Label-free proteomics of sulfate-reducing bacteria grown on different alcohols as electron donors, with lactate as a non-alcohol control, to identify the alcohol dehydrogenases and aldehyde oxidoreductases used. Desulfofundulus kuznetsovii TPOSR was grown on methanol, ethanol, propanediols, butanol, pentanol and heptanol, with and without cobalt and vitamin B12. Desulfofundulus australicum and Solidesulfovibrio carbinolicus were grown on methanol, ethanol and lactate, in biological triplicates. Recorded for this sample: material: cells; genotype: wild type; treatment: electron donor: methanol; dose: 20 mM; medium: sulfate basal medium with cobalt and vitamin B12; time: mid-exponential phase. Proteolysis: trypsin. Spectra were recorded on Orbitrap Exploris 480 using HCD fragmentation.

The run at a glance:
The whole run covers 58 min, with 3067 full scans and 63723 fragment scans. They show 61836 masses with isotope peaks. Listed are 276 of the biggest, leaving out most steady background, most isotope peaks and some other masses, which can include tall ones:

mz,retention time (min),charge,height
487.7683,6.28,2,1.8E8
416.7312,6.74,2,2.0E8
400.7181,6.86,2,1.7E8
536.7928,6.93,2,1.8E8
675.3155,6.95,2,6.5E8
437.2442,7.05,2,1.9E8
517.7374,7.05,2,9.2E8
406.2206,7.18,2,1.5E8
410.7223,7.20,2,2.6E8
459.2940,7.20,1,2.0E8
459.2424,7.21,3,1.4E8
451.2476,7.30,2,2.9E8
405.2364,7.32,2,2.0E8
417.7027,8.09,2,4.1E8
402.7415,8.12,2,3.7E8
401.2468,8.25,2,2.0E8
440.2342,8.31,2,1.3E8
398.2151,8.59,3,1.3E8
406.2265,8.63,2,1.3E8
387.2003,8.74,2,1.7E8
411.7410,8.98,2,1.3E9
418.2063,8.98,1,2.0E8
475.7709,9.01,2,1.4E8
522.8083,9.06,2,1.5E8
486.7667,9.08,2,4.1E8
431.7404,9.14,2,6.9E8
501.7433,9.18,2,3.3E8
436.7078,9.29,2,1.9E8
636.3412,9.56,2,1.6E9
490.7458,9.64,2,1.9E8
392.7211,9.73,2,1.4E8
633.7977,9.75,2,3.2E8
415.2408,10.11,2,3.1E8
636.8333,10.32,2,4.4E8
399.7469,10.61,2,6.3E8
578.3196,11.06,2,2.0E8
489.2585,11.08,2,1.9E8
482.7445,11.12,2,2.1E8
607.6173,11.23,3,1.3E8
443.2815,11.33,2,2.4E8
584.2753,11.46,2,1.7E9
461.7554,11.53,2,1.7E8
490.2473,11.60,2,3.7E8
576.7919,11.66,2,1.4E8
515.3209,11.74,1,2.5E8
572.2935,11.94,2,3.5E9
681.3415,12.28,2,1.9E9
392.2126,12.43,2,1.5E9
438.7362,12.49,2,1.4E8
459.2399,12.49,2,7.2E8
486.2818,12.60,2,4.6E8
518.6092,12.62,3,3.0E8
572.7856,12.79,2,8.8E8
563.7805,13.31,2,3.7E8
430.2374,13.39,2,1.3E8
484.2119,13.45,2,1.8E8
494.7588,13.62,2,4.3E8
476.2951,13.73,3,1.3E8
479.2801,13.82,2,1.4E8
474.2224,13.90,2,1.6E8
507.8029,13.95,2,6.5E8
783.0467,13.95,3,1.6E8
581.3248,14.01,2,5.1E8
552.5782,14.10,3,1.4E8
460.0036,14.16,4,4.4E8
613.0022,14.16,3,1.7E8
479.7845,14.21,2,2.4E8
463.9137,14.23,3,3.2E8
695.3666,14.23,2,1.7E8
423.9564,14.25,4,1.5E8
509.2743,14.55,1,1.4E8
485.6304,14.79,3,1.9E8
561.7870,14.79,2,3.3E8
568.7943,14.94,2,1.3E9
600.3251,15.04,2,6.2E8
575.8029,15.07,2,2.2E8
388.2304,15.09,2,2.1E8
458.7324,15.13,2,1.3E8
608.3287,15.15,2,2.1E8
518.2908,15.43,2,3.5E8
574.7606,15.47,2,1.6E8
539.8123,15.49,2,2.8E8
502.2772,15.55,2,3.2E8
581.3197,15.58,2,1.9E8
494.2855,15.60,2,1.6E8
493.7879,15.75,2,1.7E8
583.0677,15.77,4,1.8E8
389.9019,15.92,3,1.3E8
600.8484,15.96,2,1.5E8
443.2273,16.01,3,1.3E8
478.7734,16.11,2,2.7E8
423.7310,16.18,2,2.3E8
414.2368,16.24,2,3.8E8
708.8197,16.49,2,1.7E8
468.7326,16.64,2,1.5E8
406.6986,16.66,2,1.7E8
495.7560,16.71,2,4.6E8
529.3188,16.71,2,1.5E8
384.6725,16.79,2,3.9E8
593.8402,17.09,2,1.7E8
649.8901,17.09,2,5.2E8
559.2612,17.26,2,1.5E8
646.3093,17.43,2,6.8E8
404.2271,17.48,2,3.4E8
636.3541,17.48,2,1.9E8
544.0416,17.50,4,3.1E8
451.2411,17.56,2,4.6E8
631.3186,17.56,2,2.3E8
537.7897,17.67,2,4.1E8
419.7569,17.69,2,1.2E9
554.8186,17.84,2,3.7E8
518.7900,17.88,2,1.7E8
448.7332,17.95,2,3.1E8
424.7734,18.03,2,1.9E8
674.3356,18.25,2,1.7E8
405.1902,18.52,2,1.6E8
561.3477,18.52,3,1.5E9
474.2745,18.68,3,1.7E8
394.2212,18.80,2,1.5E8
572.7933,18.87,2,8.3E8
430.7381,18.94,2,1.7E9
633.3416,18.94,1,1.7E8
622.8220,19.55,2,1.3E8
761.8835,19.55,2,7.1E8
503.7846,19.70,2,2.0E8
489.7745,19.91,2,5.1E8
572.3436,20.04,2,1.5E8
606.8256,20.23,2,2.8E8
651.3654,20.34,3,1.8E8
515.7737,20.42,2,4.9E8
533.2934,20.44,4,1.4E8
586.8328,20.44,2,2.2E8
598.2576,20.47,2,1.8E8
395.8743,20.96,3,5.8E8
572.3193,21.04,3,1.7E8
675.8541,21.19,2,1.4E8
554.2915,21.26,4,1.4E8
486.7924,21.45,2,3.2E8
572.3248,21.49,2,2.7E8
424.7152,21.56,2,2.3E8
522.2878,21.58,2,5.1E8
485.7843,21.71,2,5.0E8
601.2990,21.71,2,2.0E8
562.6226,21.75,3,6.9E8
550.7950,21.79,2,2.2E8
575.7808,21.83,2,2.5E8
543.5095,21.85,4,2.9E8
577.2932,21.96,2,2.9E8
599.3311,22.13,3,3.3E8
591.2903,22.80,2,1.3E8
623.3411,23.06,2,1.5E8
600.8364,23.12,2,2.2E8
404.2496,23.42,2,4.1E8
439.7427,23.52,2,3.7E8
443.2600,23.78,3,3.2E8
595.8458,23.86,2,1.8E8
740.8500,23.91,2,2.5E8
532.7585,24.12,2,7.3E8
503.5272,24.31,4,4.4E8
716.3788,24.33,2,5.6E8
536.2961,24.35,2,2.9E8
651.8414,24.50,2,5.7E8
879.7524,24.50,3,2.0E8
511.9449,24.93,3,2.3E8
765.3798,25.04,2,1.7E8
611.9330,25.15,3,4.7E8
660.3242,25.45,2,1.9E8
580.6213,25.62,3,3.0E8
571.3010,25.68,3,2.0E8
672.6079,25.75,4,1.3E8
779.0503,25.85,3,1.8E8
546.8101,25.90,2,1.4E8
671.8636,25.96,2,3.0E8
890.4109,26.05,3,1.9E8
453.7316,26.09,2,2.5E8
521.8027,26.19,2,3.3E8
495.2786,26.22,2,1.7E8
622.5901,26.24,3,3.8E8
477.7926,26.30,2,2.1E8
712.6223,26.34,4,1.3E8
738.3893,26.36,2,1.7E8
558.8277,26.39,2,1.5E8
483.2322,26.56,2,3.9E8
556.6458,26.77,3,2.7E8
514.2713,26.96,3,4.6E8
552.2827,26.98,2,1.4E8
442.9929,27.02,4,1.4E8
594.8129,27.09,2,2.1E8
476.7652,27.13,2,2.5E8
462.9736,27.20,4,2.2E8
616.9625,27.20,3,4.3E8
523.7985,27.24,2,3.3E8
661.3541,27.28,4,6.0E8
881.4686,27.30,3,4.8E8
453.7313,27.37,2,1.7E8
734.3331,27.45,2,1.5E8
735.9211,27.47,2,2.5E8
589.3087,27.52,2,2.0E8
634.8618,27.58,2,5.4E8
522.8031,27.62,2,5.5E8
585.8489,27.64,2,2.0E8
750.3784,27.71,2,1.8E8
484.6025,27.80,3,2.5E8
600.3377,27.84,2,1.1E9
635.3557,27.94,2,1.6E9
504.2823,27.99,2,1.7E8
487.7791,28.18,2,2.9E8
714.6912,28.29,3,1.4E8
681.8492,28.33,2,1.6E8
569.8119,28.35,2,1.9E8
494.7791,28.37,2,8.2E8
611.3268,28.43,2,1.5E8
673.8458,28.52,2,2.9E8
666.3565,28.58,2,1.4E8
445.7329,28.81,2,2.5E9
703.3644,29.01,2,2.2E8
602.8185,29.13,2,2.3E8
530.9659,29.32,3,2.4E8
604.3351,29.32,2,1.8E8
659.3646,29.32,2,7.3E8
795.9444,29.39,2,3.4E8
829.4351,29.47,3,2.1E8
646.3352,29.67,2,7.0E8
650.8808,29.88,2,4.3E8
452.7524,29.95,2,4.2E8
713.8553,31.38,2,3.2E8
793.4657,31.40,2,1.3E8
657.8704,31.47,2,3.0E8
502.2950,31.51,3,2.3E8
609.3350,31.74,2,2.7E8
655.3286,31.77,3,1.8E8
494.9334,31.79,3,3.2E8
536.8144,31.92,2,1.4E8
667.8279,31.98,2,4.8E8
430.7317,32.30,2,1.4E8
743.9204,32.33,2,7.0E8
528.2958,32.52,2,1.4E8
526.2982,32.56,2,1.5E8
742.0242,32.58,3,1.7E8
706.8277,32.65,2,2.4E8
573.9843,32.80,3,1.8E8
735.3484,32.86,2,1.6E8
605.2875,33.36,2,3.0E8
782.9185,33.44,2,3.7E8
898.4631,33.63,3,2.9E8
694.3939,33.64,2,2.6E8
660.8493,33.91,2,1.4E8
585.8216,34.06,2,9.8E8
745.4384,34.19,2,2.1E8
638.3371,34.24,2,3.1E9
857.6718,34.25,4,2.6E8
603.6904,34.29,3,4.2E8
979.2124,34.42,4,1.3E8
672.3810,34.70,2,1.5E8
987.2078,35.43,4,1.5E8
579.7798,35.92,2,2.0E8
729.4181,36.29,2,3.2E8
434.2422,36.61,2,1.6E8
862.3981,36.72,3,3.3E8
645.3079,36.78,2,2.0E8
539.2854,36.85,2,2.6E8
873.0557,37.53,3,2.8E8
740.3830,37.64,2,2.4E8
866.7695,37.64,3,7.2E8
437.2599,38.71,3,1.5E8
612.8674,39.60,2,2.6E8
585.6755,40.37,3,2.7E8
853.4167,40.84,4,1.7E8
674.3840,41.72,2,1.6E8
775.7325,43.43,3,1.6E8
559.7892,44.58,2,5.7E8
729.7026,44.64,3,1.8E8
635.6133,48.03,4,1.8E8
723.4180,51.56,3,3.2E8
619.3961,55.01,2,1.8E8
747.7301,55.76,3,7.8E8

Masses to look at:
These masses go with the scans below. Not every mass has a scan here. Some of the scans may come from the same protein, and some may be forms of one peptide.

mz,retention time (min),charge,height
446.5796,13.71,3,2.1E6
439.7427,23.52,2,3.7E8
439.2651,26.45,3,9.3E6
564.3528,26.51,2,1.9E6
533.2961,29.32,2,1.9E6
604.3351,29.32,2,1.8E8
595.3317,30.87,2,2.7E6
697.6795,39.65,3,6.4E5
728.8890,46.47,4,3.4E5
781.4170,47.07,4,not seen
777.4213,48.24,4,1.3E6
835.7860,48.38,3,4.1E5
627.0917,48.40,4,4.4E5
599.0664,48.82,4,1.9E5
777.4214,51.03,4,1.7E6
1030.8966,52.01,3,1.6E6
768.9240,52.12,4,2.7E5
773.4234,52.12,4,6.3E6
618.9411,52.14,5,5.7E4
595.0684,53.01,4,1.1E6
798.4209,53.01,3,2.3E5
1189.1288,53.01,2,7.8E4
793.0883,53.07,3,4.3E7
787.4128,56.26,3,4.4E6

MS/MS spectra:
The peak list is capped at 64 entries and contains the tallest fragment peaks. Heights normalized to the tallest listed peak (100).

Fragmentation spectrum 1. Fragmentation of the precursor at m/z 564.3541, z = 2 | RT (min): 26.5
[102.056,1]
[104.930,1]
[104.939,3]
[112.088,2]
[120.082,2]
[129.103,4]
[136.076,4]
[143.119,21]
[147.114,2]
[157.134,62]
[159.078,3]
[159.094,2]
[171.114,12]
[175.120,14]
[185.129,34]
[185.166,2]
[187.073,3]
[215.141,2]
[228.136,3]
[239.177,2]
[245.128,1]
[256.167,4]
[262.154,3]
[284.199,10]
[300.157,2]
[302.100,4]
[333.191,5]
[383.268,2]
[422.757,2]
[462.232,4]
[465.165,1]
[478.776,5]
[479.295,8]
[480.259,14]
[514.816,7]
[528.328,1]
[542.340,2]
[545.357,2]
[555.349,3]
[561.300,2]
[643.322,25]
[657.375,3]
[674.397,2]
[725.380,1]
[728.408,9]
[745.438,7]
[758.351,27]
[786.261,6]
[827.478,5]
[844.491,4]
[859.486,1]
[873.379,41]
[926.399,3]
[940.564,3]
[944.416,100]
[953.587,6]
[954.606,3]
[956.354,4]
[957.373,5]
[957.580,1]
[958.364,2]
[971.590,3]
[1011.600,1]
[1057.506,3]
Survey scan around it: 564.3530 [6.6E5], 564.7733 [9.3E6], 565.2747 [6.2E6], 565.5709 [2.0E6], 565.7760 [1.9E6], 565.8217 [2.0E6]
Candidates, best first:
1. VALVAETLRR (confidence 99%)
Protein: ATP synthase subunit alpha (atpA, A0A4P6HP40, Solidesulfovibrio carbinolicus)
What each peak is: imm E 102.056; imm R-NH3 112.088; a2 143.119; b2 171.114; y1 175.120; b3 284.199; VAE internal 300.157; b4 383.268; y7++ 422.757; y8++ 479.295; y9++ 514.816; y4-NH3 528.328; y4 545.357; parent-H2O++ 555.349; y5-NH3 657.375; y5 674.397; y6-NH3 728.408; y6 745.438; y7-NH3 827.478; y7 844.491; y8-NH3 940.564; b9 953.587; y8 957.580; y9-NH3 1011.600

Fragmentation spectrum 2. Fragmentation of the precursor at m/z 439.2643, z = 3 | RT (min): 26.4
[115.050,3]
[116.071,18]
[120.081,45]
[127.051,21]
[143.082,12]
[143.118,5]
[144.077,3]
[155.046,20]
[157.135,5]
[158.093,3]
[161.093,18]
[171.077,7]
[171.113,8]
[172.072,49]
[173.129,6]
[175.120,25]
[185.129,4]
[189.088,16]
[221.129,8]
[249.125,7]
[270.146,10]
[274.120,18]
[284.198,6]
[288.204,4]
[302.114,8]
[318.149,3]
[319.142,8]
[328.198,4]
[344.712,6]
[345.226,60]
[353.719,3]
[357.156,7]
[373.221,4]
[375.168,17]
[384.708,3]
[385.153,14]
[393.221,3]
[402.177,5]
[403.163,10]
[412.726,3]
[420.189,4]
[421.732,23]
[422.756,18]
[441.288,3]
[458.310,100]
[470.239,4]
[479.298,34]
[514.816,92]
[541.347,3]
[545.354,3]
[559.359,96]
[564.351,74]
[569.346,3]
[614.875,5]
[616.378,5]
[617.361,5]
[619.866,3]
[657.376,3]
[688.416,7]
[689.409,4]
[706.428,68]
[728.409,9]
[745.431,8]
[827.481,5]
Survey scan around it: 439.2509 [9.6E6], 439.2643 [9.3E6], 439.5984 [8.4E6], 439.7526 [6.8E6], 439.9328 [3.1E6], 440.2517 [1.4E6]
Compared with scan 1, this peptide measures about 188.08 Da heavier. The peaks in common include scan 1's y1, y4, y6, y7++, y8++ and y9++.
Candidates, best first:
1. STVALVAETLRR (confidence 99%)
Protein: ATP synthase subunit alpha (atpA, A0A4P6HP40, Solidesulfovibrio carbinolicus)
What each peak is: y1-NH3 158.093; a2 161.093; b2-H2O 171.077; y1 175.120; b2 189.088; b3-H2O 270.146; VAL internal 284.198; y6++ 373.221; y7++ 422.756; y8++ 479.298; y9++ 514.816; y4 545.354; y10++ 564.351; y11++ 614.875; y5-NH3 657.376; y6-NH3 728.409; y6 745.431; y7-NH3 827.481
Looks chimeric with: GNFTLGIR, 2+, precursor 439.25. Ions: b2 172.072; y2 288.204; b3 319.142; y3 345.226; b4 420.189; y4 458.310; y5 559.359; y6 706.428

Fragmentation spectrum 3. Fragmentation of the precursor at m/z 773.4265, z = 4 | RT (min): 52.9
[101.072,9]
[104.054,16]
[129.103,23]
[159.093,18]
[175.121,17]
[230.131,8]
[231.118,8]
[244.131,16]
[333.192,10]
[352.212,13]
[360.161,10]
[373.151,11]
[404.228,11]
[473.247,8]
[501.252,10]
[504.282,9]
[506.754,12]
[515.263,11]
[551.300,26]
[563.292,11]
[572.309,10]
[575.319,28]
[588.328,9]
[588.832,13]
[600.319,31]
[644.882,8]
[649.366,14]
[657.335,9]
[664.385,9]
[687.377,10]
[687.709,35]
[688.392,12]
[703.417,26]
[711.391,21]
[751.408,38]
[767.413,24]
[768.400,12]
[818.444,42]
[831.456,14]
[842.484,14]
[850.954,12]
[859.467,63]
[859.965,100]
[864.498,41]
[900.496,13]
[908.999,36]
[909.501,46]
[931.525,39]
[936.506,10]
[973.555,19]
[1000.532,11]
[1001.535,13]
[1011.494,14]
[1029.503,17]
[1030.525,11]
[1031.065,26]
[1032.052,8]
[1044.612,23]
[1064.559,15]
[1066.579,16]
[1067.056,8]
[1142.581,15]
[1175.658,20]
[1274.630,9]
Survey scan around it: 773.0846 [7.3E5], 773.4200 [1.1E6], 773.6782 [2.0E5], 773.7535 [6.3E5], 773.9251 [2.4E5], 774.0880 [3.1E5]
Candidates, best first:
1. MVELLKQPQYKPMNVAEQVISLFAGTR (confidence 99%)
Protein: ATP synthase subunit alpha (atpA, A0A4P6HP40, Solidesulfovibrio carbinolicus)
What each peak is: imm Q 101.072; imm M 104.054; y1 175.121; b2 231.118; y3 333.192; b3 360.161; y4 404.228; b4 473.247; y5 551.300; y6 664.385; y13-NH3++ 687.377; y7 751.408; y15++ 818.444; b7 842.484; b14++ 850.954; y8 864.498; b15++ 900.496; b17++ 1000.532; b18++ 1064.559
Looks chimeric with: WADKVGGDISIMLLDKASLER, 3+, precursor 773.08. Ions: b3 373.151; b4 501.252; y4 504.282; y5 575.319; b5 600.319; y6 703.417; y8 931.525; b10 1029.503; y9 1044.612; y10 1175.658

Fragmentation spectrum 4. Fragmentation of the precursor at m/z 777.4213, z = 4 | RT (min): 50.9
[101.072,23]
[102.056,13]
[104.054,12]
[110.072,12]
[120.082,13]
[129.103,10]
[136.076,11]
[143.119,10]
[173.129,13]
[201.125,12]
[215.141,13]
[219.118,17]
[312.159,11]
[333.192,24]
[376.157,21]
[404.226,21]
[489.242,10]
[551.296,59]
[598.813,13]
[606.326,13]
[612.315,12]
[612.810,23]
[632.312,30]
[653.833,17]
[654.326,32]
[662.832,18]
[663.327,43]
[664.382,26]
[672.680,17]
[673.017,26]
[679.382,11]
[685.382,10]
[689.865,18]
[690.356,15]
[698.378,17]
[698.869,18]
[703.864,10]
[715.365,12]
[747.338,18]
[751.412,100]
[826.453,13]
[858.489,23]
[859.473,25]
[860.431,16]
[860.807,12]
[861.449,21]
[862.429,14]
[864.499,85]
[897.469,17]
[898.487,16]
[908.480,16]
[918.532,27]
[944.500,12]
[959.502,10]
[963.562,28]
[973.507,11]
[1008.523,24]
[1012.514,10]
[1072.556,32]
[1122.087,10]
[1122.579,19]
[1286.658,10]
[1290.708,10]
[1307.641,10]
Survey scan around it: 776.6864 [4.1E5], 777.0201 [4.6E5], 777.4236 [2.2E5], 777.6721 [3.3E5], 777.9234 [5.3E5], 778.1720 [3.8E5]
Against scan 3, the neutral mass is about 15.98 Da heavier. The peaks in common include scan 3's y3, y4, y5, y6, y7 and y8. Moved by the same mass, divided by the ion's charge: scan 3's b15++ to 908.480, b17++ to 1008.523, b18++ to 1072.556.
Candidates, best first:
1. M[Oxidation]VELLKQPQYKPMNVAEQVISLFAGTR (confidence 99%)
Protein: ATP synthase subunit alpha (atpA, A0A4P6HP40, Solidesulfovibrio carbinolicus)
What each peak is: imm Q 101.072; imm E 102.056; imm M 104.054; imm F 120.082; imm Y 136.076; IS-CO internal 173.129; IS internal 201.125; a2 219.118; b3-CH4SO 312.159; y3 333.192; b3 376.157; y4 404.226; b4 489.242; y5 551.296; y6 664.382; b17+++ 672.680; b17+++ 13C 673.017; b18+++ 715.365; y7 751.412; b7 858.489; y8 864.499; b15++ 908.480; b25+++ 944.500; y9 963.562; b17++ 1008.523; b18++ 1072.556; b19++ 1122.087; b19++ 13C 1122.579

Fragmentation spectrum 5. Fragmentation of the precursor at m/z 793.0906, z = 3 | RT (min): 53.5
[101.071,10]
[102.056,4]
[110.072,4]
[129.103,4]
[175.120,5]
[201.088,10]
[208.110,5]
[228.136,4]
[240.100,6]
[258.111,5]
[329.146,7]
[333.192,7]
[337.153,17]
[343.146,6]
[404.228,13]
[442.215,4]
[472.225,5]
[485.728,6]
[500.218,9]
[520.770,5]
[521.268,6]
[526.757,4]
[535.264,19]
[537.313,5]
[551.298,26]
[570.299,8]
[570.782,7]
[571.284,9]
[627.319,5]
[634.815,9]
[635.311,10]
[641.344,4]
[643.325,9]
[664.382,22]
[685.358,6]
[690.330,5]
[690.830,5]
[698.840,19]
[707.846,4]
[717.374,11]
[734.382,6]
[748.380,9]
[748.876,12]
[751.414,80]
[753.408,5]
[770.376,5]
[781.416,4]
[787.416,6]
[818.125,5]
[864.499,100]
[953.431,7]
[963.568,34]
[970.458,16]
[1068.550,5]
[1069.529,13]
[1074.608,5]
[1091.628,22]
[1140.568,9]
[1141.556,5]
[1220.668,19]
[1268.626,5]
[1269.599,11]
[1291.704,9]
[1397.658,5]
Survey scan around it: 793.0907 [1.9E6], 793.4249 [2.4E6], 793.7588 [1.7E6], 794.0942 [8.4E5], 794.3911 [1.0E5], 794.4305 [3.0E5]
Compared with scan 3, this peptide measures about 713.43 Da lighter. Recurring here: that scan's y1, y3, y4, y5, y6, y7 and y8. Moved by the same mass, divided by the ion's charge: scan 3's b18++ to 707.846 (b12++ here).
Candidates, best first:
1. QPQYKPMNVAEQVISLFAGTR (confidence 99%)
Protein: ATP synthase subunit alpha (atpA, A0A4P6HP40, Solidesulfovibrio carbinolicus)
What each peak is: a1 101.071; imm E 102.056; y1 175.120; AE internal 201.088; b2-H2O 208.110; QV internal 228.136; EQ-H2O internal 240.100; EQ internal 258.111; AEQ internal 329.146; y3 333.192; b3-NH3 337.153; PMN internal 343.146; y4 404.228; PMNV internal 442.215; b8-NH3++ 485.728; b4-NH3 500.218; b9-NH3++ 535.264; y10-H2O++ 537.313; y5 551.298; b10-NH3++ 570.782; b10-NH3++ 13C 571.284; b11-H2O++ 634.815; b11-H2O++ 13C 635.311; y6 664.382; b12-H2O++ 698.840; b12++ 707.846; y7-NH3 734.382; b13-H2O++ 748.380; b13-NH3++ 748.876; y7 751.414; parent-NH3+++ 787.416; y8 864.499; y9 963.568; b8-NH3 970.458; b9-NH3 1069.529; y10-NH3 1074.608; y10 1091.628; y11 1220.668; b11-H2O 1268.626; b11-NH3 1269.599; y12 1291.704; b12-NH3 1397.658

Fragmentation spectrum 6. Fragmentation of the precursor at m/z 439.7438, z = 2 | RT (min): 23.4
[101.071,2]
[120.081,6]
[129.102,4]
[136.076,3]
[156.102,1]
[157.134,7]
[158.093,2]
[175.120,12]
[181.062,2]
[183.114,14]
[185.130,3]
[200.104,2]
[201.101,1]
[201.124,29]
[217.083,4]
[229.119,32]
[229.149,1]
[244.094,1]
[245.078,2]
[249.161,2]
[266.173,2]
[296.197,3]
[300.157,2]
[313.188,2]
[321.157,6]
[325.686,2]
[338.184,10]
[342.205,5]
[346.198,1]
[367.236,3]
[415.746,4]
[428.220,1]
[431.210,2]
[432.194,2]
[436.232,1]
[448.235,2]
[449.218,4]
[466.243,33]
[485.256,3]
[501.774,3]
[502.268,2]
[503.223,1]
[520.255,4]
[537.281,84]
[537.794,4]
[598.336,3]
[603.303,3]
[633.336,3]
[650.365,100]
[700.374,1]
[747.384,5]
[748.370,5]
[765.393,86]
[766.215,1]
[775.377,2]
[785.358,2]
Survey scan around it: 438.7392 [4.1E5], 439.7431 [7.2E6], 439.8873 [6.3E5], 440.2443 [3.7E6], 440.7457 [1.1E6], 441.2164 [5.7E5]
Candidates, best first:
1. LDLAQYR (confidence 99%)
Protein: ATP synthase subunit alpha (atpA, A0A4P6HP40, Solidesulfovibrio carbinolicus)
What each peak is: imm Q 101.071; imm Y 136.076; LA-CO internal 157.134; y1-NH3 158.093; y1 175.120; LA internal 185.130; AQ internal 200.104; a2 201.124; b2 229.119; DLA internal 300.157; LAQ internal 313.188; y2-NH3 321.157; y5++ 325.686; y2 338.184; b3 342.205; y3-H2O 448.235; y3-NH3 449.218; y3 466.243; y4-NH3 520.255; y4 537.281; y5-NH3 633.336; y5 650.365; y6-H2O 747.384; y6-NH3 748.370; y6 765.393

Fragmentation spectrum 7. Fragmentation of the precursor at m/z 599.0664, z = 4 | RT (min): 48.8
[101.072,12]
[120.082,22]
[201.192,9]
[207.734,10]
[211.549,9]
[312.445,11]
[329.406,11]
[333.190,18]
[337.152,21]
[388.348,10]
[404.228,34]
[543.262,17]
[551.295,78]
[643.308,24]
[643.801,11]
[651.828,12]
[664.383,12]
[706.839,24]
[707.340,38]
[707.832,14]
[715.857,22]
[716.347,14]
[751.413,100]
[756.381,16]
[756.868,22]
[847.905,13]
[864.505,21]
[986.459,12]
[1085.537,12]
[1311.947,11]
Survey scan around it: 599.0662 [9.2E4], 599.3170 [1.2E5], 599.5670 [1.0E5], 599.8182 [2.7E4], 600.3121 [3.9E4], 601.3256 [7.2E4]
Relative to scan 5, the neutral mass is about 15.99 Da heavier. Shared peaks include scan 5's y3, y4, y5, y6, y7 and y8.
Candidates, best first:
1. QPQYKPM[Oxidation]NVAEQVISLFAGTR (confidence 90%)
Protein: ATP synthase subunit alpha (atpA, A0A4P6HP40, Solidesulfovibrio carbinolicus)
What each peak is: a1 101.072; imm F 120.082; y3 333.190; b3-NH3 337.152; y4 404.228; b9-NH3++ 543.262; y5 551.295; b11-NH3++ 643.308; y6 664.383; b12-H2O++ 706.839; b12-NH3++ 707.340; y7 751.413; b13-H2O++ 756.381; b13-NH3++ 756.868; y8 864.505

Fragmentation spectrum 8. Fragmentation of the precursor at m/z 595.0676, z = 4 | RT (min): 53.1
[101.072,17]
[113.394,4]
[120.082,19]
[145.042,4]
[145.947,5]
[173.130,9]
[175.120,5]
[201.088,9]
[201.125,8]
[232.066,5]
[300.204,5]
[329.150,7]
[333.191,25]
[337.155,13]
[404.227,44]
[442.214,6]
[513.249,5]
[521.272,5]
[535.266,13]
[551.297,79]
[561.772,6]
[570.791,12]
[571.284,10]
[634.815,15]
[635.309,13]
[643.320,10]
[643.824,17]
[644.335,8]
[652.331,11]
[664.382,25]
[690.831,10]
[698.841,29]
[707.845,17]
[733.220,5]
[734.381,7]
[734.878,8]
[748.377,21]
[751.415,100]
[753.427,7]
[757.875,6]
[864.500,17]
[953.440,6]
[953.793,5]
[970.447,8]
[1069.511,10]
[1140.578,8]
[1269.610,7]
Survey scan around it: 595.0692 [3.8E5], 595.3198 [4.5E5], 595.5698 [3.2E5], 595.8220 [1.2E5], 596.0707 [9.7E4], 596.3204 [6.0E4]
The same neutral mass as scan 5, at another charge and at about the same time. Recurring here: scan 5's b12++, y1, y3, y4, y5, y6, y7 and y8.
Candidates, best first:
1. QPQYKPMNVAEQVISLFAGTR (confidence 90%)
Protein: ATP synthase subunit alpha (atpA, A0A4P6HP40, Solidesulfovibrio carbinolicus)
What each peak is: a1 101.072; imm F 120.082; IS-CO internal 173.130; y1 175.120; AE internal 201.088; IS internal 201.125; AEQ internal 329.150; y3 333.191; b3-NH3 337.155; y4 404.227; PMNV internal 442.214; PMNVA internal 513.249; b9-NH3++ 535.266; y5 551.297; b11-H2O++ 634.815; b11-NH3++ 635.309; b11++ 643.824; y6 664.382; b12-H2O++ 698.841; b12++ 707.845; y7-NH3 734.381; b13-H2O++ 748.377; y7 751.415; y8 864.500; b8-NH3 970.447; b9-NH3 1069.511; b11-NH3 1269.610

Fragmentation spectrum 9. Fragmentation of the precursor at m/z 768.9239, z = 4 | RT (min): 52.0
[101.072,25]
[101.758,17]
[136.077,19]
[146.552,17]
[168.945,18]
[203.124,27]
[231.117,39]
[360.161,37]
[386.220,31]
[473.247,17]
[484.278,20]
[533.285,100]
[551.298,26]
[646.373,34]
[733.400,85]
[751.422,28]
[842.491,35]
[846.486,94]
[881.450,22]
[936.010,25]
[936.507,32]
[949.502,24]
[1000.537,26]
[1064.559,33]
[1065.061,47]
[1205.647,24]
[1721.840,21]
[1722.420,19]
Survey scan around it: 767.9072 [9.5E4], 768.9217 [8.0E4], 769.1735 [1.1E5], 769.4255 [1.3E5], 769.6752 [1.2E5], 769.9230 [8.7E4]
Candidates, best first: unassigned

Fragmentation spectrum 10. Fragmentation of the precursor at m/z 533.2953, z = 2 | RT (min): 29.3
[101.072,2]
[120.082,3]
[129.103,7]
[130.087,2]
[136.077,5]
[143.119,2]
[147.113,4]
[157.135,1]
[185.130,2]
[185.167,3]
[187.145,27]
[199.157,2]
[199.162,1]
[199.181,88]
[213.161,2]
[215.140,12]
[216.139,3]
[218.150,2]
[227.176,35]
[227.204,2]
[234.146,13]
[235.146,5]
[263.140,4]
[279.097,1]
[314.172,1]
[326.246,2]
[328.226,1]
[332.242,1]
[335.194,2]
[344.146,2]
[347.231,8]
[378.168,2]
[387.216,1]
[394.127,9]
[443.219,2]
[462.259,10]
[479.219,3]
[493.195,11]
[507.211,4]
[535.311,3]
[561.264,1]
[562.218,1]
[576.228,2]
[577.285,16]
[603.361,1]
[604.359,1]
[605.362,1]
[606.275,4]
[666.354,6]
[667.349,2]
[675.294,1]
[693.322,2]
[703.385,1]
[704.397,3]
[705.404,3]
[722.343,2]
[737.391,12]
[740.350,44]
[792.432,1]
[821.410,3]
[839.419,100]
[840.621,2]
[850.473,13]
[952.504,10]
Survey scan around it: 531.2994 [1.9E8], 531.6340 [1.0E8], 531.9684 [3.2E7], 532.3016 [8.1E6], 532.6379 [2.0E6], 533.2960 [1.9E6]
Candidates, best first:
1. LIVYDDLSK (confidence 99%)
Protein: ATP synthase subunit alpha (atpA, A0A4P6HP40, Solidesulfovibrio carbinolicus)
What each peak is: y1-H2O 129.103; y1-NH3 130.087; imm Y 136.077; y1 147.113; IV-CO internal 185.167; a2 199.181; IV internal 213.161; b2 227.176; y2 234.146; VY-CO internal 235.146; VY internal 263.140; YD internal 279.097; b3 326.246; DDL internal 344.146; y3 347.231; VYD internal 378.168; YDD internal 394.127; y4 462.259; VYDD internal 493.195; YDDL internal 507.211; y5 577.285; y6-H2O 722.343; y6 740.350; y7-H2O 821.410; y7 839.419; y8 952.504

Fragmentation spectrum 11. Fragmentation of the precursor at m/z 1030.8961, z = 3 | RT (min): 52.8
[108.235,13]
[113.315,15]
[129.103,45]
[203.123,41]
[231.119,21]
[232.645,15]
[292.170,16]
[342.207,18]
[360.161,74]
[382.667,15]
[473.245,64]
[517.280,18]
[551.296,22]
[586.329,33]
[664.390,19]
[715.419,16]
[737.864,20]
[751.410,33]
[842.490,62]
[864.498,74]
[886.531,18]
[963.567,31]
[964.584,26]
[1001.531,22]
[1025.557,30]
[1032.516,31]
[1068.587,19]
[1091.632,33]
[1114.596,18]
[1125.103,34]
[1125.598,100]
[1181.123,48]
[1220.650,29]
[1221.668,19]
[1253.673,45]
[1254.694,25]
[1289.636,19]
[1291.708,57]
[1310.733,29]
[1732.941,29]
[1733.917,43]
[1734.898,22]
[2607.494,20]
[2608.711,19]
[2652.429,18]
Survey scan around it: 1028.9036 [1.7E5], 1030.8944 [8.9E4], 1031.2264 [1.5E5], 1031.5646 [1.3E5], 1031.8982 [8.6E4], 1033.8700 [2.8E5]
The same neutral mass as scan 3, in a different charge state and at about the same time. The peaks in common include that scan's b2, b3, b4, b7, y5, y6, y7 and y8.
Candidates, best first:
1. MVELLKQPQYKPMNVAEQVISLFAGTR (confidence 99%)
Protein: ATP synthase subunit alpha (atpA, A0A4P6HP40, Solidesulfovibrio carbinolicus)
What each peak is: a2 203.123; b2 231.119; YK internal 292.170; VEL internal 342.207; b3 360.161; b4 473.245; PQYK internal 517.280; y5 551.296; b5 586.329; y6 664.390; y7 751.410; b7 842.490; y8 864.498; y9 963.567; y10 1091.632; y20++ 1125.103; y11 1220.650; y12 1291.708; y16 1732.941

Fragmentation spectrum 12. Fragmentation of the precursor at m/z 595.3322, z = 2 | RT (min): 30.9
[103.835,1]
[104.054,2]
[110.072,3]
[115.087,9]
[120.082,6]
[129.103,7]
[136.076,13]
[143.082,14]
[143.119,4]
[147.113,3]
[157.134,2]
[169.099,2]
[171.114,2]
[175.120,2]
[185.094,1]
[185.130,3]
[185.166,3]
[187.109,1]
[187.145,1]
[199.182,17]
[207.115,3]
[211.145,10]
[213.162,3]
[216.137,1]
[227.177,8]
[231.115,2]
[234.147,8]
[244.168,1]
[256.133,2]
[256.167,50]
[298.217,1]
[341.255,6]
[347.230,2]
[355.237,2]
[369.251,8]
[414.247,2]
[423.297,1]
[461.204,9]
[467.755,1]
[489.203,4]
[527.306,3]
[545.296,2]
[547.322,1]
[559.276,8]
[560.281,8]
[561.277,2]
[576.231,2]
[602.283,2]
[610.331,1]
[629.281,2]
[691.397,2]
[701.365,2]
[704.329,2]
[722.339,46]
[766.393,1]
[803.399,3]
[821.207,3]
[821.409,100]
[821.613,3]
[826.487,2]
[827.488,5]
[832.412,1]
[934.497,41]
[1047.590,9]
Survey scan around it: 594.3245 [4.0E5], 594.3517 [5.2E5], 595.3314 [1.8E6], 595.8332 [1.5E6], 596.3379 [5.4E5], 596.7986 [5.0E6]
Candidates, best first:
1. AALIVYD[Dehydrated]DLSK (confidence 45%)
2. AALIVYDD[Dehydrated]LSK (confidence 45%)
The doubt is over which residue is modified.
Protein: ATP synthase subunit alpha (atpA, A0A4P6HP40, Solidesulfovibrio carbinolicus)
What each peak is (first sequence): a2 115.087; y1-H2O 129.103; imm Y 136.076; b2 143.082; y1 147.113; AL-CO internal 157.134; AL internal 185.130; IV-CO internal 185.166; LI-CO internal 199.182; IV internal 213.162; y2-H2O 216.137; LI internal 227.177; y2 234.147; b3 256.167; ALI internal 298.217; a4 341.255; y3 347.230; b4 369.251; y8++ 467.755; YD[Dehydrated]DL internal 489.203; y5 559.276; y6-H2O 704.329; y6 722.339; y7-H2O 803.399; y7 821.409; y8 934.497; y9 1047.590

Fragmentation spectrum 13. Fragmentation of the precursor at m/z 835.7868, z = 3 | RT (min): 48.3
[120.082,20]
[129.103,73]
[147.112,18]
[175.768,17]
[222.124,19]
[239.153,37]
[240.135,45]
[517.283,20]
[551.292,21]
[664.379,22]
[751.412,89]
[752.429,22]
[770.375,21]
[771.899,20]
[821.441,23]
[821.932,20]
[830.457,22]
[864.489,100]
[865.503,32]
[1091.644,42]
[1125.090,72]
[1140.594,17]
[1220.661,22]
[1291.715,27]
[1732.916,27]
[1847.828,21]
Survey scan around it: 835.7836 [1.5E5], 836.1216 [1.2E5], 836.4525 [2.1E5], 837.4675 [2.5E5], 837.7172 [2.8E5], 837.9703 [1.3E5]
Relative to scan 5, this peptide measures about 128.09 Da heavier. The peaks in common include scan 5's y5, y6, y7, y8, y11 and y12. Moved by the same mass, divided by the ion's charge: scan 5's b12++ to 771.899 (b13++ here).
Candidates, best first:
1. KQPQYKPMNVAEQVISLFAGTR (confidence 90%)
Protein: ATP synthase subunit alpha (atpA, A0A4P6HP40, Solidesulfovibrio carbinolicus)
What each peak is: imm F 120.082; b2-H2O 239.153; b2-NH3 240.135; y5 551.292; y6 664.379; y7 751.412; b13++ 771.899; y8 864.489; y20++ 1125.090; y11 1220.661; y12 1291.715; y16 1732.916

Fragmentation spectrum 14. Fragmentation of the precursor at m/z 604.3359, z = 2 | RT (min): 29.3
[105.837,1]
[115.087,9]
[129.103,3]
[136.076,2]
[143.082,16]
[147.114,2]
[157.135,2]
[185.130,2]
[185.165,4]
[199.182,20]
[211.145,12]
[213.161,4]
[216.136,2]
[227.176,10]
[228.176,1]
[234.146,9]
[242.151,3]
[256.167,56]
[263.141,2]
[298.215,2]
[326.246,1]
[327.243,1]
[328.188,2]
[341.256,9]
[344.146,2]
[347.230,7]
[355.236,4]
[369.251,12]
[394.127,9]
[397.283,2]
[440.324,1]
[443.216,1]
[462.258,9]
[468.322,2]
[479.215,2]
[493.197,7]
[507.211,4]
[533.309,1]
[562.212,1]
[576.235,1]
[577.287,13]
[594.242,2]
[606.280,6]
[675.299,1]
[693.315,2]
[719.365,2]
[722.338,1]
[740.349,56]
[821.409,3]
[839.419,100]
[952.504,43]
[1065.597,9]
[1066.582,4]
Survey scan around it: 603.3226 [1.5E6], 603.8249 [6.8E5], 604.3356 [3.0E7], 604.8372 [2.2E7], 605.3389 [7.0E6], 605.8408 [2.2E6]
Compared with scan 10, the neutral mass is about 142.08 Da heavier. The two peak together, so the shorter may have broken off the longer in the ion source. The peaks in common include scan 10's y1, y2, y3, y4, y5, y6, y7 and y8. Shifted by that mass: scan 10's b2 to 369.251 (b4 here), b3 to 468.322 (b5 here).
Candidates, best first:
1. AALIVYDDLSK (confidence 99%)
Protein: ATP synthase subunit alpha (atpA, A0A4P6HP40, Solidesulfovibrio carbinolicus)
What each peak is: a2 115.087; y1-H2O 129.103; imm Y 136.076; b2 143.082; y1 147.114; AL-CO internal 157.135; AL internal 185.130; IV-CO internal 185.165; LI-CO internal 199.182; IV internal 213.161; y2-H2O 216.136; LI internal 227.176; y2 234.146; b3 256.167; VY internal 263.141; ALI internal 298.215; LIV internal 326.246; a4 341.256; DDL internal 344.146; y3 347.230; b4 369.251; YDD internal 394.127; ALIV internal 397.283; a5 440.324; y4 462.258; b5 468.322; VYDD internal 493.197; YDDL internal 507.211; y5 577.287; y6-H2O 722.338; y6 740.349; y7-H2O 821.409; y7 839.419; y8 952.504; y9 1065.597

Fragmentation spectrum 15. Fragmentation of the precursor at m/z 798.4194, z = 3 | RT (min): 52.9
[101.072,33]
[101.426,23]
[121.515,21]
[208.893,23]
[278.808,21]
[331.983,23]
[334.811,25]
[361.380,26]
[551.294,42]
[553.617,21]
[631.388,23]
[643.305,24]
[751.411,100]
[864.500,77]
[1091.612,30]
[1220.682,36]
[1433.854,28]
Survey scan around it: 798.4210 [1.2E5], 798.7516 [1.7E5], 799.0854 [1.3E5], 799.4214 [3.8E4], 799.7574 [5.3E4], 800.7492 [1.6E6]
Same neutral mass as scan 7, at another charge, but 4 min later. Shared peaks include that scan's y5, y7 and y8.
Candidates, best first:
1. QPQYKPM[Oxidation]NVAEQVISLFAGTR (confidence 90%)
Protein: ATP synthase subunit alpha (atpA, A0A4P6HP40, Solidesulfovibrio carbinolicus)
What each peak is: a1 101.072; y5 551.294; b11-NH3++ 643.305; y7 751.411; y8 864.500; y10 1091.612; y11 1220.682

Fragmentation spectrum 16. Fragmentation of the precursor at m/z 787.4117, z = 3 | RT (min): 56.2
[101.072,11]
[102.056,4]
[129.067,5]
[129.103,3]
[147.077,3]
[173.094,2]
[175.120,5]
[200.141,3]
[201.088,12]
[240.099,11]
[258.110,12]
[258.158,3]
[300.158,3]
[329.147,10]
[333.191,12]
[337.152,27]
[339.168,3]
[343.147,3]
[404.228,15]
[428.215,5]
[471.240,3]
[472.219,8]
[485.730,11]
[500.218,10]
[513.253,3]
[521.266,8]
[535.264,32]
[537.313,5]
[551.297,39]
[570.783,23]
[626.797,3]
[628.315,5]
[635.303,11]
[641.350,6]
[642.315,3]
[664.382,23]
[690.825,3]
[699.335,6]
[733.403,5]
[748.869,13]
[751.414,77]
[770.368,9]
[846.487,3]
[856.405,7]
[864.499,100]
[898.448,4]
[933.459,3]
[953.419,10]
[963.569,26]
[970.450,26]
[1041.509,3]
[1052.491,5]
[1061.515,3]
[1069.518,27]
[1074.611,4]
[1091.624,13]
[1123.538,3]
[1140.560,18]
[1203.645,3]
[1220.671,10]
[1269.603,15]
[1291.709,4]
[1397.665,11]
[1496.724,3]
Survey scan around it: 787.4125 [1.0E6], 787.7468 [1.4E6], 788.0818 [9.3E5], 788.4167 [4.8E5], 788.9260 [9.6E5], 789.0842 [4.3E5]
Against scan 8, this peptide measures about 17.03 Da lighter. Recurring here: that scan's y1, y3, y4, y5, y6, y7 and y8. Shifted by that mass, divided by the ion's charge: scan 8's b11++ to 635.303, b12++ to 699.335.
Candidates, best first:
1. [Gln->pyro-Glu]-QPQYKPMNVAEQVISLFAGTR (confidence 99%)
Protein: ATP synthase subunit alpha (atpA, A0A4P6HP40, Solidesulfovibrio carbinolicus)
What each peak is: imm Q 101.072; imm E 102.056; AG internal 129.067; AE-CO internal 173.094; y1 175.120; AE internal 201.088; EQ-H2O internal 240.099; EQ internal 258.110; y2-H2O 258.158; VAE internal 300.158; AEQ internal 329.147; y3 333.191; b3 337.152; PMN internal 343.147; y4 404.228; VAEQ internal 428.215; KPMN internal 471.240; a4 472.219; b8++ 485.730; b4 500.218; PMNVA internal 513.253; b9++ 535.264; y10-H2O++ 537.313; y5 551.297; b10++ 570.783; b11-NH3++ 626.797; b5 628.315; b11++ 635.303; y6 664.382; b12-NH3++ 690.825; b12++ 699.335; y7-H2O 733.403; b13++ 748.869; y7 751.414; y8-H2O 846.487; b7 856.405; y8 864.499; b8-NH3 953.419; y9 963.569; b8 970.450; b9-NH3 1052.491; b9 1069.518; y10 1091.624; b10-NH3 1123.538; b10 1140.560; y11-NH3 1203.645; y11 1220.671; b11 1269.603; y12 1291.709; b12 1397.665; b13 1496.724

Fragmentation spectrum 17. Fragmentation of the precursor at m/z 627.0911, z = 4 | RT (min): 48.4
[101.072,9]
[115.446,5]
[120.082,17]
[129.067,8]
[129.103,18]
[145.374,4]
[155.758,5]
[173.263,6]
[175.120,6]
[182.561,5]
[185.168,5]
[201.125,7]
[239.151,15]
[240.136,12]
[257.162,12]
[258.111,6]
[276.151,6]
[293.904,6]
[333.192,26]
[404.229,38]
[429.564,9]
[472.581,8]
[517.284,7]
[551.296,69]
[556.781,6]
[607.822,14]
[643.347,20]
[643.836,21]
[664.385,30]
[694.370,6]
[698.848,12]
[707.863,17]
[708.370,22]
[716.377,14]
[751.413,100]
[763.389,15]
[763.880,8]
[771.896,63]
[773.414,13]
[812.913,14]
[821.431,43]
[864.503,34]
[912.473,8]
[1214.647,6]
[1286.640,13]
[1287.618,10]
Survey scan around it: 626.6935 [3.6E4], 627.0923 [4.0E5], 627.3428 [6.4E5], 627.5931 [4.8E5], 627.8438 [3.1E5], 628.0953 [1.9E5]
Same neutral mass as scan 13, in a different charge state and at about the same time. The peaks in common include scan 13's b13++, y5, y6, y7 and y8.
Candidates, best first:
1. KQPQYKPMNVAEQVISLFAGTR (confidence 99%)
Protein: ATP synthase subunit alpha (atpA, A0A4P6HP40, Solidesulfovibrio carbinolicus)
What each peak is: imm Q 101.072; imm F 120.082; AG internal 129.067; y1 175.120; IS internal 201.125; b2-H2O 239.151; b2-NH3 240.136; b2 257.162; EQ internal 258.111; y5++ 276.151; y3 333.192; y4 404.229; PQYK internal 517.284; y5 551.296; b10++ 607.822; b11++ 643.347; y6 664.385; b12-H2O++ 698.848; b12++ 707.863; b12++ 13C 708.370; y7 751.413; b13-NH3++ 763.389; b13++ 771.896; b14-NH3++ 812.913; b14++ 821.431; y8 864.503; b16-H2O++ 912.473; b10 1214.647

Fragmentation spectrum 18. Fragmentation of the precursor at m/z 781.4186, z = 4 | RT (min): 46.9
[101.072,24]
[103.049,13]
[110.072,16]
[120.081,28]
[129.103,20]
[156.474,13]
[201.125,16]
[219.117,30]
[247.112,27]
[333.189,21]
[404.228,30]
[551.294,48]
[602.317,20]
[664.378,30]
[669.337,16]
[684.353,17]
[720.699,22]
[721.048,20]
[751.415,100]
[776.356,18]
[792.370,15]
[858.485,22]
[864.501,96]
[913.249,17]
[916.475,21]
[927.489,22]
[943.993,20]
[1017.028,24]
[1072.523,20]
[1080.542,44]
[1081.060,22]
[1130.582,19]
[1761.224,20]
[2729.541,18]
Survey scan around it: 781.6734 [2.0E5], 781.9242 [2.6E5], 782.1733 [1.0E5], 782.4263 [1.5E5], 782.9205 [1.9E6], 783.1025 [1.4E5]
Relative to scan 4, the neutral mass is about 15.99 Da heavier. Shared peaks include scan 4's b7, y3, y4, y5, y6, y7 and y8. Shifted by that mass, divided by the ion's charge: scan 4's b15++ to 916.475, b18++ to 1080.542, b18+++ to 720.699.
Candidates, best first:
1. M[Oxidation]VELLKQPQYKPM[Oxidation]NVAEQVISLFAGTR (confidence 90%)
Protein: ATP synthase subunit alpha (atpA, A0A4P6HP40, Solidesulfovibrio carbinolicus)
What each peak is: imm Q 101.072; imm F 120.081; IS internal 201.125; a2 219.117; b2 247.112; y3 333.189; y4 404.228; y5 551.294; b5 602.317; y6 664.378; b18+++ 720.699; y7 751.415; b7 858.485; y8 864.501; b15++ 916.475; b18++ 1080.542

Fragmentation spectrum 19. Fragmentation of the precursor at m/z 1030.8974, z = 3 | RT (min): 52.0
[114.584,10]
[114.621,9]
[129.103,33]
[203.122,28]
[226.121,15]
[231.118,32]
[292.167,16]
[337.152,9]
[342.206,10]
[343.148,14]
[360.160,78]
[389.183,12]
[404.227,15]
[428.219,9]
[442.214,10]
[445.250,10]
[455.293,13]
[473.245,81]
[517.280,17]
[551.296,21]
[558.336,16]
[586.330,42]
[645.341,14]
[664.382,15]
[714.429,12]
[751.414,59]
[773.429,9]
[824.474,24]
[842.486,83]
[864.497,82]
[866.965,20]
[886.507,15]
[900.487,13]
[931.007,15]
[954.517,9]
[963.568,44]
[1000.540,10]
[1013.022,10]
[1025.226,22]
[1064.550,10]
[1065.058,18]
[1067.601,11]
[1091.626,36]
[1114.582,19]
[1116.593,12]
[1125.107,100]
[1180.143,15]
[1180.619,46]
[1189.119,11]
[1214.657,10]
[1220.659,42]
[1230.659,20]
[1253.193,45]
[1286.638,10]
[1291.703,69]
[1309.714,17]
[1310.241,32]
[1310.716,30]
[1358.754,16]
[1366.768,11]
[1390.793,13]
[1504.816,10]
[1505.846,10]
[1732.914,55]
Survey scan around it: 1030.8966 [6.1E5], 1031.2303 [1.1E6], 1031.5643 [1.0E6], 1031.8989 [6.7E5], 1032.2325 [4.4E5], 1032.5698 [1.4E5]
Same precursor as scan 11. Shared peaks include that scan's y7, y8, y9, y10, y11, y12, y16 and y20++.
Candidates, best first:
1. MVELLKQPQYKPMNVAEQVISLFAGTR (confidence 99%)
Protein: ATP synthase subunit alpha (atpA, A0A4P6HP40, Solidesulfovibrio carbinolicus)
What each peak is: a2 203.122; QP internal 226.121; b2 231.118; YK internal 292.167; VEL internal 342.206; PMN internal 343.148; b3 360.160; PQY internal 389.183; y4 404.227; VAEQ internal 428.219; PMNV internal 442.214; a4 445.250; b4 473.245; PQYK internal 517.280; y5 551.296; a5 558.336; b5 586.330; y6 664.382; b6 714.429; y7 751.414; b7-H2O 824.474; b7 842.486; y8 864.497; y16++ 866.965; b15++ 900.487; y17++ 931.007; y9 963.568; parent-NH3+++ 1025.226; b18++ 1064.550; b18++ 13C 1065.058; b9 1067.601; y10 1091.626; y20-NH3++ 1116.593; y20++ 1125.107; y21-NH3++ 1180.619; y21++ 1189.119; y11 1220.659; b10 1230.659; y12 1291.703; y23++ 1309.714; b11 1358.754; y13 1390.793; y14 1504.816; y16 1732.914

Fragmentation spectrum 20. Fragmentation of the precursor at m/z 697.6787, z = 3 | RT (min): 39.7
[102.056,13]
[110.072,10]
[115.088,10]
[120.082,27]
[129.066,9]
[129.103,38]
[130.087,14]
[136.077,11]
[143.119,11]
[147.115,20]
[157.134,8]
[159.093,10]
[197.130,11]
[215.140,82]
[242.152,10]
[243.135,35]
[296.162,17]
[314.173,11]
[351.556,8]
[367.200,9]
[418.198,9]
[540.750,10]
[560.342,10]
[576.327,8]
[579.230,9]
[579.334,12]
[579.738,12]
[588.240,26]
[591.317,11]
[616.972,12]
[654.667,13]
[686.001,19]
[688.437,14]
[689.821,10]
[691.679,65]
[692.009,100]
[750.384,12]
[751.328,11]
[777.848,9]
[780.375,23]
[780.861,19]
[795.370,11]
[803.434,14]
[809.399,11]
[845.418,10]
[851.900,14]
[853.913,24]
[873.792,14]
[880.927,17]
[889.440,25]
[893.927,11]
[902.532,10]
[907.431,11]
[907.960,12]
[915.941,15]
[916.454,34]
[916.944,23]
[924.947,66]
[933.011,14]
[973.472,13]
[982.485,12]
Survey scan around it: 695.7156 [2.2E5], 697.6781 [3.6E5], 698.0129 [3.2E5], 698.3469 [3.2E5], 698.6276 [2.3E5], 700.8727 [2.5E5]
Candidates, best first:
1. ELAAFAQFGSDLDKATQLK, carrying a calcium ion in place of two protons (+37.947 Da) at an undetermined site (confidence 40%)
Protein: ATP synthase subunit alpha (atpA, A0A4P6HP40, Solidesulfovibrio carbinolicus), if the peptide is right
What each peak is: a1 102.056; imm F 120.082; y1-H2O 129.103; y1-NH3 130.087; y1 147.115; a2 215.140; QL internal 242.152; b2 243.135; b3-H2O 296.162; b3 314.173; b4-H2O 367.200; y5 560.342; y17+++ 616.972; y18+++ 654.667; y6 688.437; parent-H2O+++ 691.679; parent-NH3+++ 692.009; y14++ 780.375; y15++ 853.913; y16-NH3++ 880.927; y16++ 889.440; y17-H2O++ 915.941; y17++ 924.947

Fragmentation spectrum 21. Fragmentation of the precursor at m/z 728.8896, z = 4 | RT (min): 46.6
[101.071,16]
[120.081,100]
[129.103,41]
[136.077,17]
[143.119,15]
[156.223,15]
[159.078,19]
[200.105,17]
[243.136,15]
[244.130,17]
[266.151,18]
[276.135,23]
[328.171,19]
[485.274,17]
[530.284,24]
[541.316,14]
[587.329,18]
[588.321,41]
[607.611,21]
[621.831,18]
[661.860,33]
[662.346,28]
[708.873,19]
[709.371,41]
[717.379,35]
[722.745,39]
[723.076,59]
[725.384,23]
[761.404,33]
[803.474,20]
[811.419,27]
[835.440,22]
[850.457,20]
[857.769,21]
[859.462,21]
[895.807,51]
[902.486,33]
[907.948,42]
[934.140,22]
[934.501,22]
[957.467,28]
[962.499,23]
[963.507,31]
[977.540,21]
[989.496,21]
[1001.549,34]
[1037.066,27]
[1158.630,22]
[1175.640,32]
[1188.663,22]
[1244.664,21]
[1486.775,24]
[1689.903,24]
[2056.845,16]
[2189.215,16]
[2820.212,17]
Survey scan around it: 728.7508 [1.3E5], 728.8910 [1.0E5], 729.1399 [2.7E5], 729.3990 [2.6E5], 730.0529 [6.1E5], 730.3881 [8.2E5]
Candidates, best first:
1. LDLAQYRELAAFAQFGSDLDKATQLK (confidence 90%)
Protein: ATP synthase subunit alpha (atpA, A0A4P6HP40, Solidesulfovibrio carbinolicus)
What each peak is: imm Q 101.071; imm F 120.081; y1-H2O 129.103; imm Y 136.077; b10++ 587.329; y11++ 588.321; y12++ 661.860; y13-NH3++ 717.379; y14++ 761.404; y7 803.474; y23+++ 857.769; y18++ 962.499; b8 989.496; y11-NH3 1158.630; y11 1175.640; b11 1244.664

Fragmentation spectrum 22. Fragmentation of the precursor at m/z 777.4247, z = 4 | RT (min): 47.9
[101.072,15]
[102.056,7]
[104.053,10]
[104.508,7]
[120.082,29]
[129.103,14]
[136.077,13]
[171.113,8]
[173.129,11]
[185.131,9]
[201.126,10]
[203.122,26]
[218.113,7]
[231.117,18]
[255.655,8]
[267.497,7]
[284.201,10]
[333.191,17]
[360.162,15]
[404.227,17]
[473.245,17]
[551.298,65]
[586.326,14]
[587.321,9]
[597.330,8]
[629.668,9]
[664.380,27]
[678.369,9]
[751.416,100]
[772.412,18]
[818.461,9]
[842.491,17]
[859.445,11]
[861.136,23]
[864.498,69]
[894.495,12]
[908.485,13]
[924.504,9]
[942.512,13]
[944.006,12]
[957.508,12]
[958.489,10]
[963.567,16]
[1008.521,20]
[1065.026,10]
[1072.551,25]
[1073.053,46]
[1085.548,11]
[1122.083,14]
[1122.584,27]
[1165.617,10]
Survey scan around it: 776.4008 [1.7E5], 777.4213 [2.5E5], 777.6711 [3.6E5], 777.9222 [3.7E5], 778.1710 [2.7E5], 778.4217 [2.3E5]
The same precursor as scan 4, but 3 min earlier. A modification may sit on another residue here, which would move the fragments between the two sites. Shared peaks include that scan's b19++, y3, y4, y5, y6, y7, y8 and y9.
Candidates, best first:
1. MVELLKQPQYKPM[Oxidation]NVAEQVISLFAGTR (confidence 99%)
Protein: ATP synthase subunit alpha (atpA, A0A4P6HP40, Solidesulfovibrio carbinolicus)
What each peak is: imm Q 101.072; imm E 102.056; imm M 104.053; imm F 120.082; imm Y 136.077; VA internal 171.113; IS-CO internal 173.129; IS internal 201.126; a2 203.122; b2 231.117; y3 333.191; b3 360.162; y4 404.227; b4 473.245; y5 551.298; b5 586.326; b16+++ 629.668; y6 664.380; y7 751.416; b7 842.491; y8 864.498; b15++ 908.485; b16++ 944.006; y9 963.567; b17++ 1008.521; b18++ 1072.551; b18++ 13C 1073.053; b19++ 1122.083; b19++ 13C 1122.584

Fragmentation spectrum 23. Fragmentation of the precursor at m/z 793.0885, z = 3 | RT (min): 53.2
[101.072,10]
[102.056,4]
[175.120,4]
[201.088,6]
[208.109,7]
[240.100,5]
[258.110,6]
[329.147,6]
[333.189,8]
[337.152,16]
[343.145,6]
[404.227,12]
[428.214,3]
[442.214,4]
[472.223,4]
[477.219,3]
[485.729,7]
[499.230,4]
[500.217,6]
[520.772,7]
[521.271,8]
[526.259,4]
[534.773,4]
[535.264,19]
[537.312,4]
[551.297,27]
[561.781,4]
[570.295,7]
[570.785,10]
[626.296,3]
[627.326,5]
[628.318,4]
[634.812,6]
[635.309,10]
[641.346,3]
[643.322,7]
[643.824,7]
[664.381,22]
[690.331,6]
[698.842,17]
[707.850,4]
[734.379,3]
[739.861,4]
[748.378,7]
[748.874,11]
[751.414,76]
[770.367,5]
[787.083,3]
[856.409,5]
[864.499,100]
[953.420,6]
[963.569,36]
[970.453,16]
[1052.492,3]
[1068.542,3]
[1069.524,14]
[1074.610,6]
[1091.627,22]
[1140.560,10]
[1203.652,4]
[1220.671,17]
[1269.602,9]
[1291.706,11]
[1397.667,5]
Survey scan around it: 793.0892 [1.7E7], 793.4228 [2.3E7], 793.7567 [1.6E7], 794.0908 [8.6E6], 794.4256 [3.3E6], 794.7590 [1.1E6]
Same neutral mass as scan 8, in a different charge state and at about the same time. Recurring here: that scan's b12++, y1, y3, y4, y5, y6, y7 and y8.
Candidates, best first:
1. QPQYKPMNVAEQVISLFAGTR (confidence 99%)
Protein: ATP synthase subunit alpha (atpA, A0A4P6HP40, Solidesulfovibrio carbinolicus)
What each peak is: a1 101.072; imm E 102.056; y1 175.120; AE internal 201.088; b2-H2O 208.109; EQ-H2O internal 240.100; EQ internal 258.110; AEQ internal 329.147; y3 333.189; b3-NH3 337.152; PMN internal 343.145; y4 404.227; b7-H2O++ 428.214; PMNV internal 442.214; b8-NH3++ 485.729; b4-H2O 499.230; b4-NH3 500.217; b9-H2O++ 534.773; b9-NH3++ 535.264; y10-H2O++ 537.312; y5 551.297; b10-H2O++ 570.295; b10-NH3++ 570.785; b5-H2O 627.326; b5-NH3 628.318; b11-H2O++ 634.812; b11-NH3++ 635.309; y6 664.381; b12-H2O++ 698.842; b12++ 707.850; b13-H2O++ 748.378; b13-NH3++ 748.874; y7 751.414; parent-H2O+++ 787.083; b7-NH3 856.409; y8 864.499; y9 963.569; b8-NH3 970.453; b9-H2O 1068.542; b9-NH3 1069.524; y10-NH3 1074.610; y10 1091.627; b10-NH3 1140.560; y11-NH3 1203.652; y11 1220.671; b11-NH3 1269.602; y12 1291.706; b12-NH3 1397.667

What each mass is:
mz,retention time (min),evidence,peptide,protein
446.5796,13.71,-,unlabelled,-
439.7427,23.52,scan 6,LDLAQYR,atpA
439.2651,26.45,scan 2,STVALVAETLRR,atpA
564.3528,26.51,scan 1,VALVAETLRR,atpA
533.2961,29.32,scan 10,LIVYDDLSK,atpA
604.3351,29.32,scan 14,AALIVYDDLSK,atpA
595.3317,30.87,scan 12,AALIVYD[Dehydrated]DLSK (site uncertain),atpA
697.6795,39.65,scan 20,"ELAAFAQFGSDLDKATQLK plus a calcium ion in place of two protons (+37.947 Da), site not determined (only a guess)","atpA, if the peptide is right"
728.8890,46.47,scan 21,LDLAQYRELAAFAQFGSDLDKATQLK,atpA
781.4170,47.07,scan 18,M[Oxidation]VELLKQPQYKPM[Oxidation]NVAEQVISLFAGTR,atpA
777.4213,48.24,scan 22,MVELLKQPQYKPM[Oxidation]NVAEQVISLFAGTR,atpA
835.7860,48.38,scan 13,KQPQYKPMNVAEQVISLFAGTR,atpA
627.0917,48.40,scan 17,KQPQYKPMNVAEQVISLFAGTR,atpA
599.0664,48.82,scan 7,QPQYKPM[Oxidation]NVAEQVISLFAGTR,atpA
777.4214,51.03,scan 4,M[Oxidation]VELLKQPQYKPMNVAEQVISLFAGTR,atpA
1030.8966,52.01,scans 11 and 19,MVELLKQPQYKPMNVAEQVISLFAGTR,atpA
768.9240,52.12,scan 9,unlabelled,-
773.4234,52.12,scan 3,MVELLKQPQYKPMNVAEQVISLFAGTR,atpA
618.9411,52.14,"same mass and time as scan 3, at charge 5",MVELLKQPQYKPMNVAEQVISLFAGTR,atpA
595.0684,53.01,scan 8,QPQYKPMNVAEQVISLFAGTR,atpA
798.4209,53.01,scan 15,QPQYKPM[Oxidation]NVAEQVISLFAGTR,atpA
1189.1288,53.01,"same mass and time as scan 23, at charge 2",QPQYKPMNVAEQVISLFAGTR,atpA
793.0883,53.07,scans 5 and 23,QPQYKPMNVAEQVISLFAGTR,atpA
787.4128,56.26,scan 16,[Gln->pyro-Glu]-QPQYKPMNVAEQVISLFAGTR,atpA

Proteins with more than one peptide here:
- Scans 1, 2, 3, 4, 5, 6, 7, 8, 10, 11, 12, 13, 14, 15, 16, 17, 18, 19, 21, 22 and 23: 9 peptides of ATP synthase subunit alpha (atpA, A0A4P6HP40, Solidesulfovibrio carbinolicus). These scans cover residues 203-214, 255-265, 384-409 and 416-442 of its 502 residues. Scan 20 may belong here too.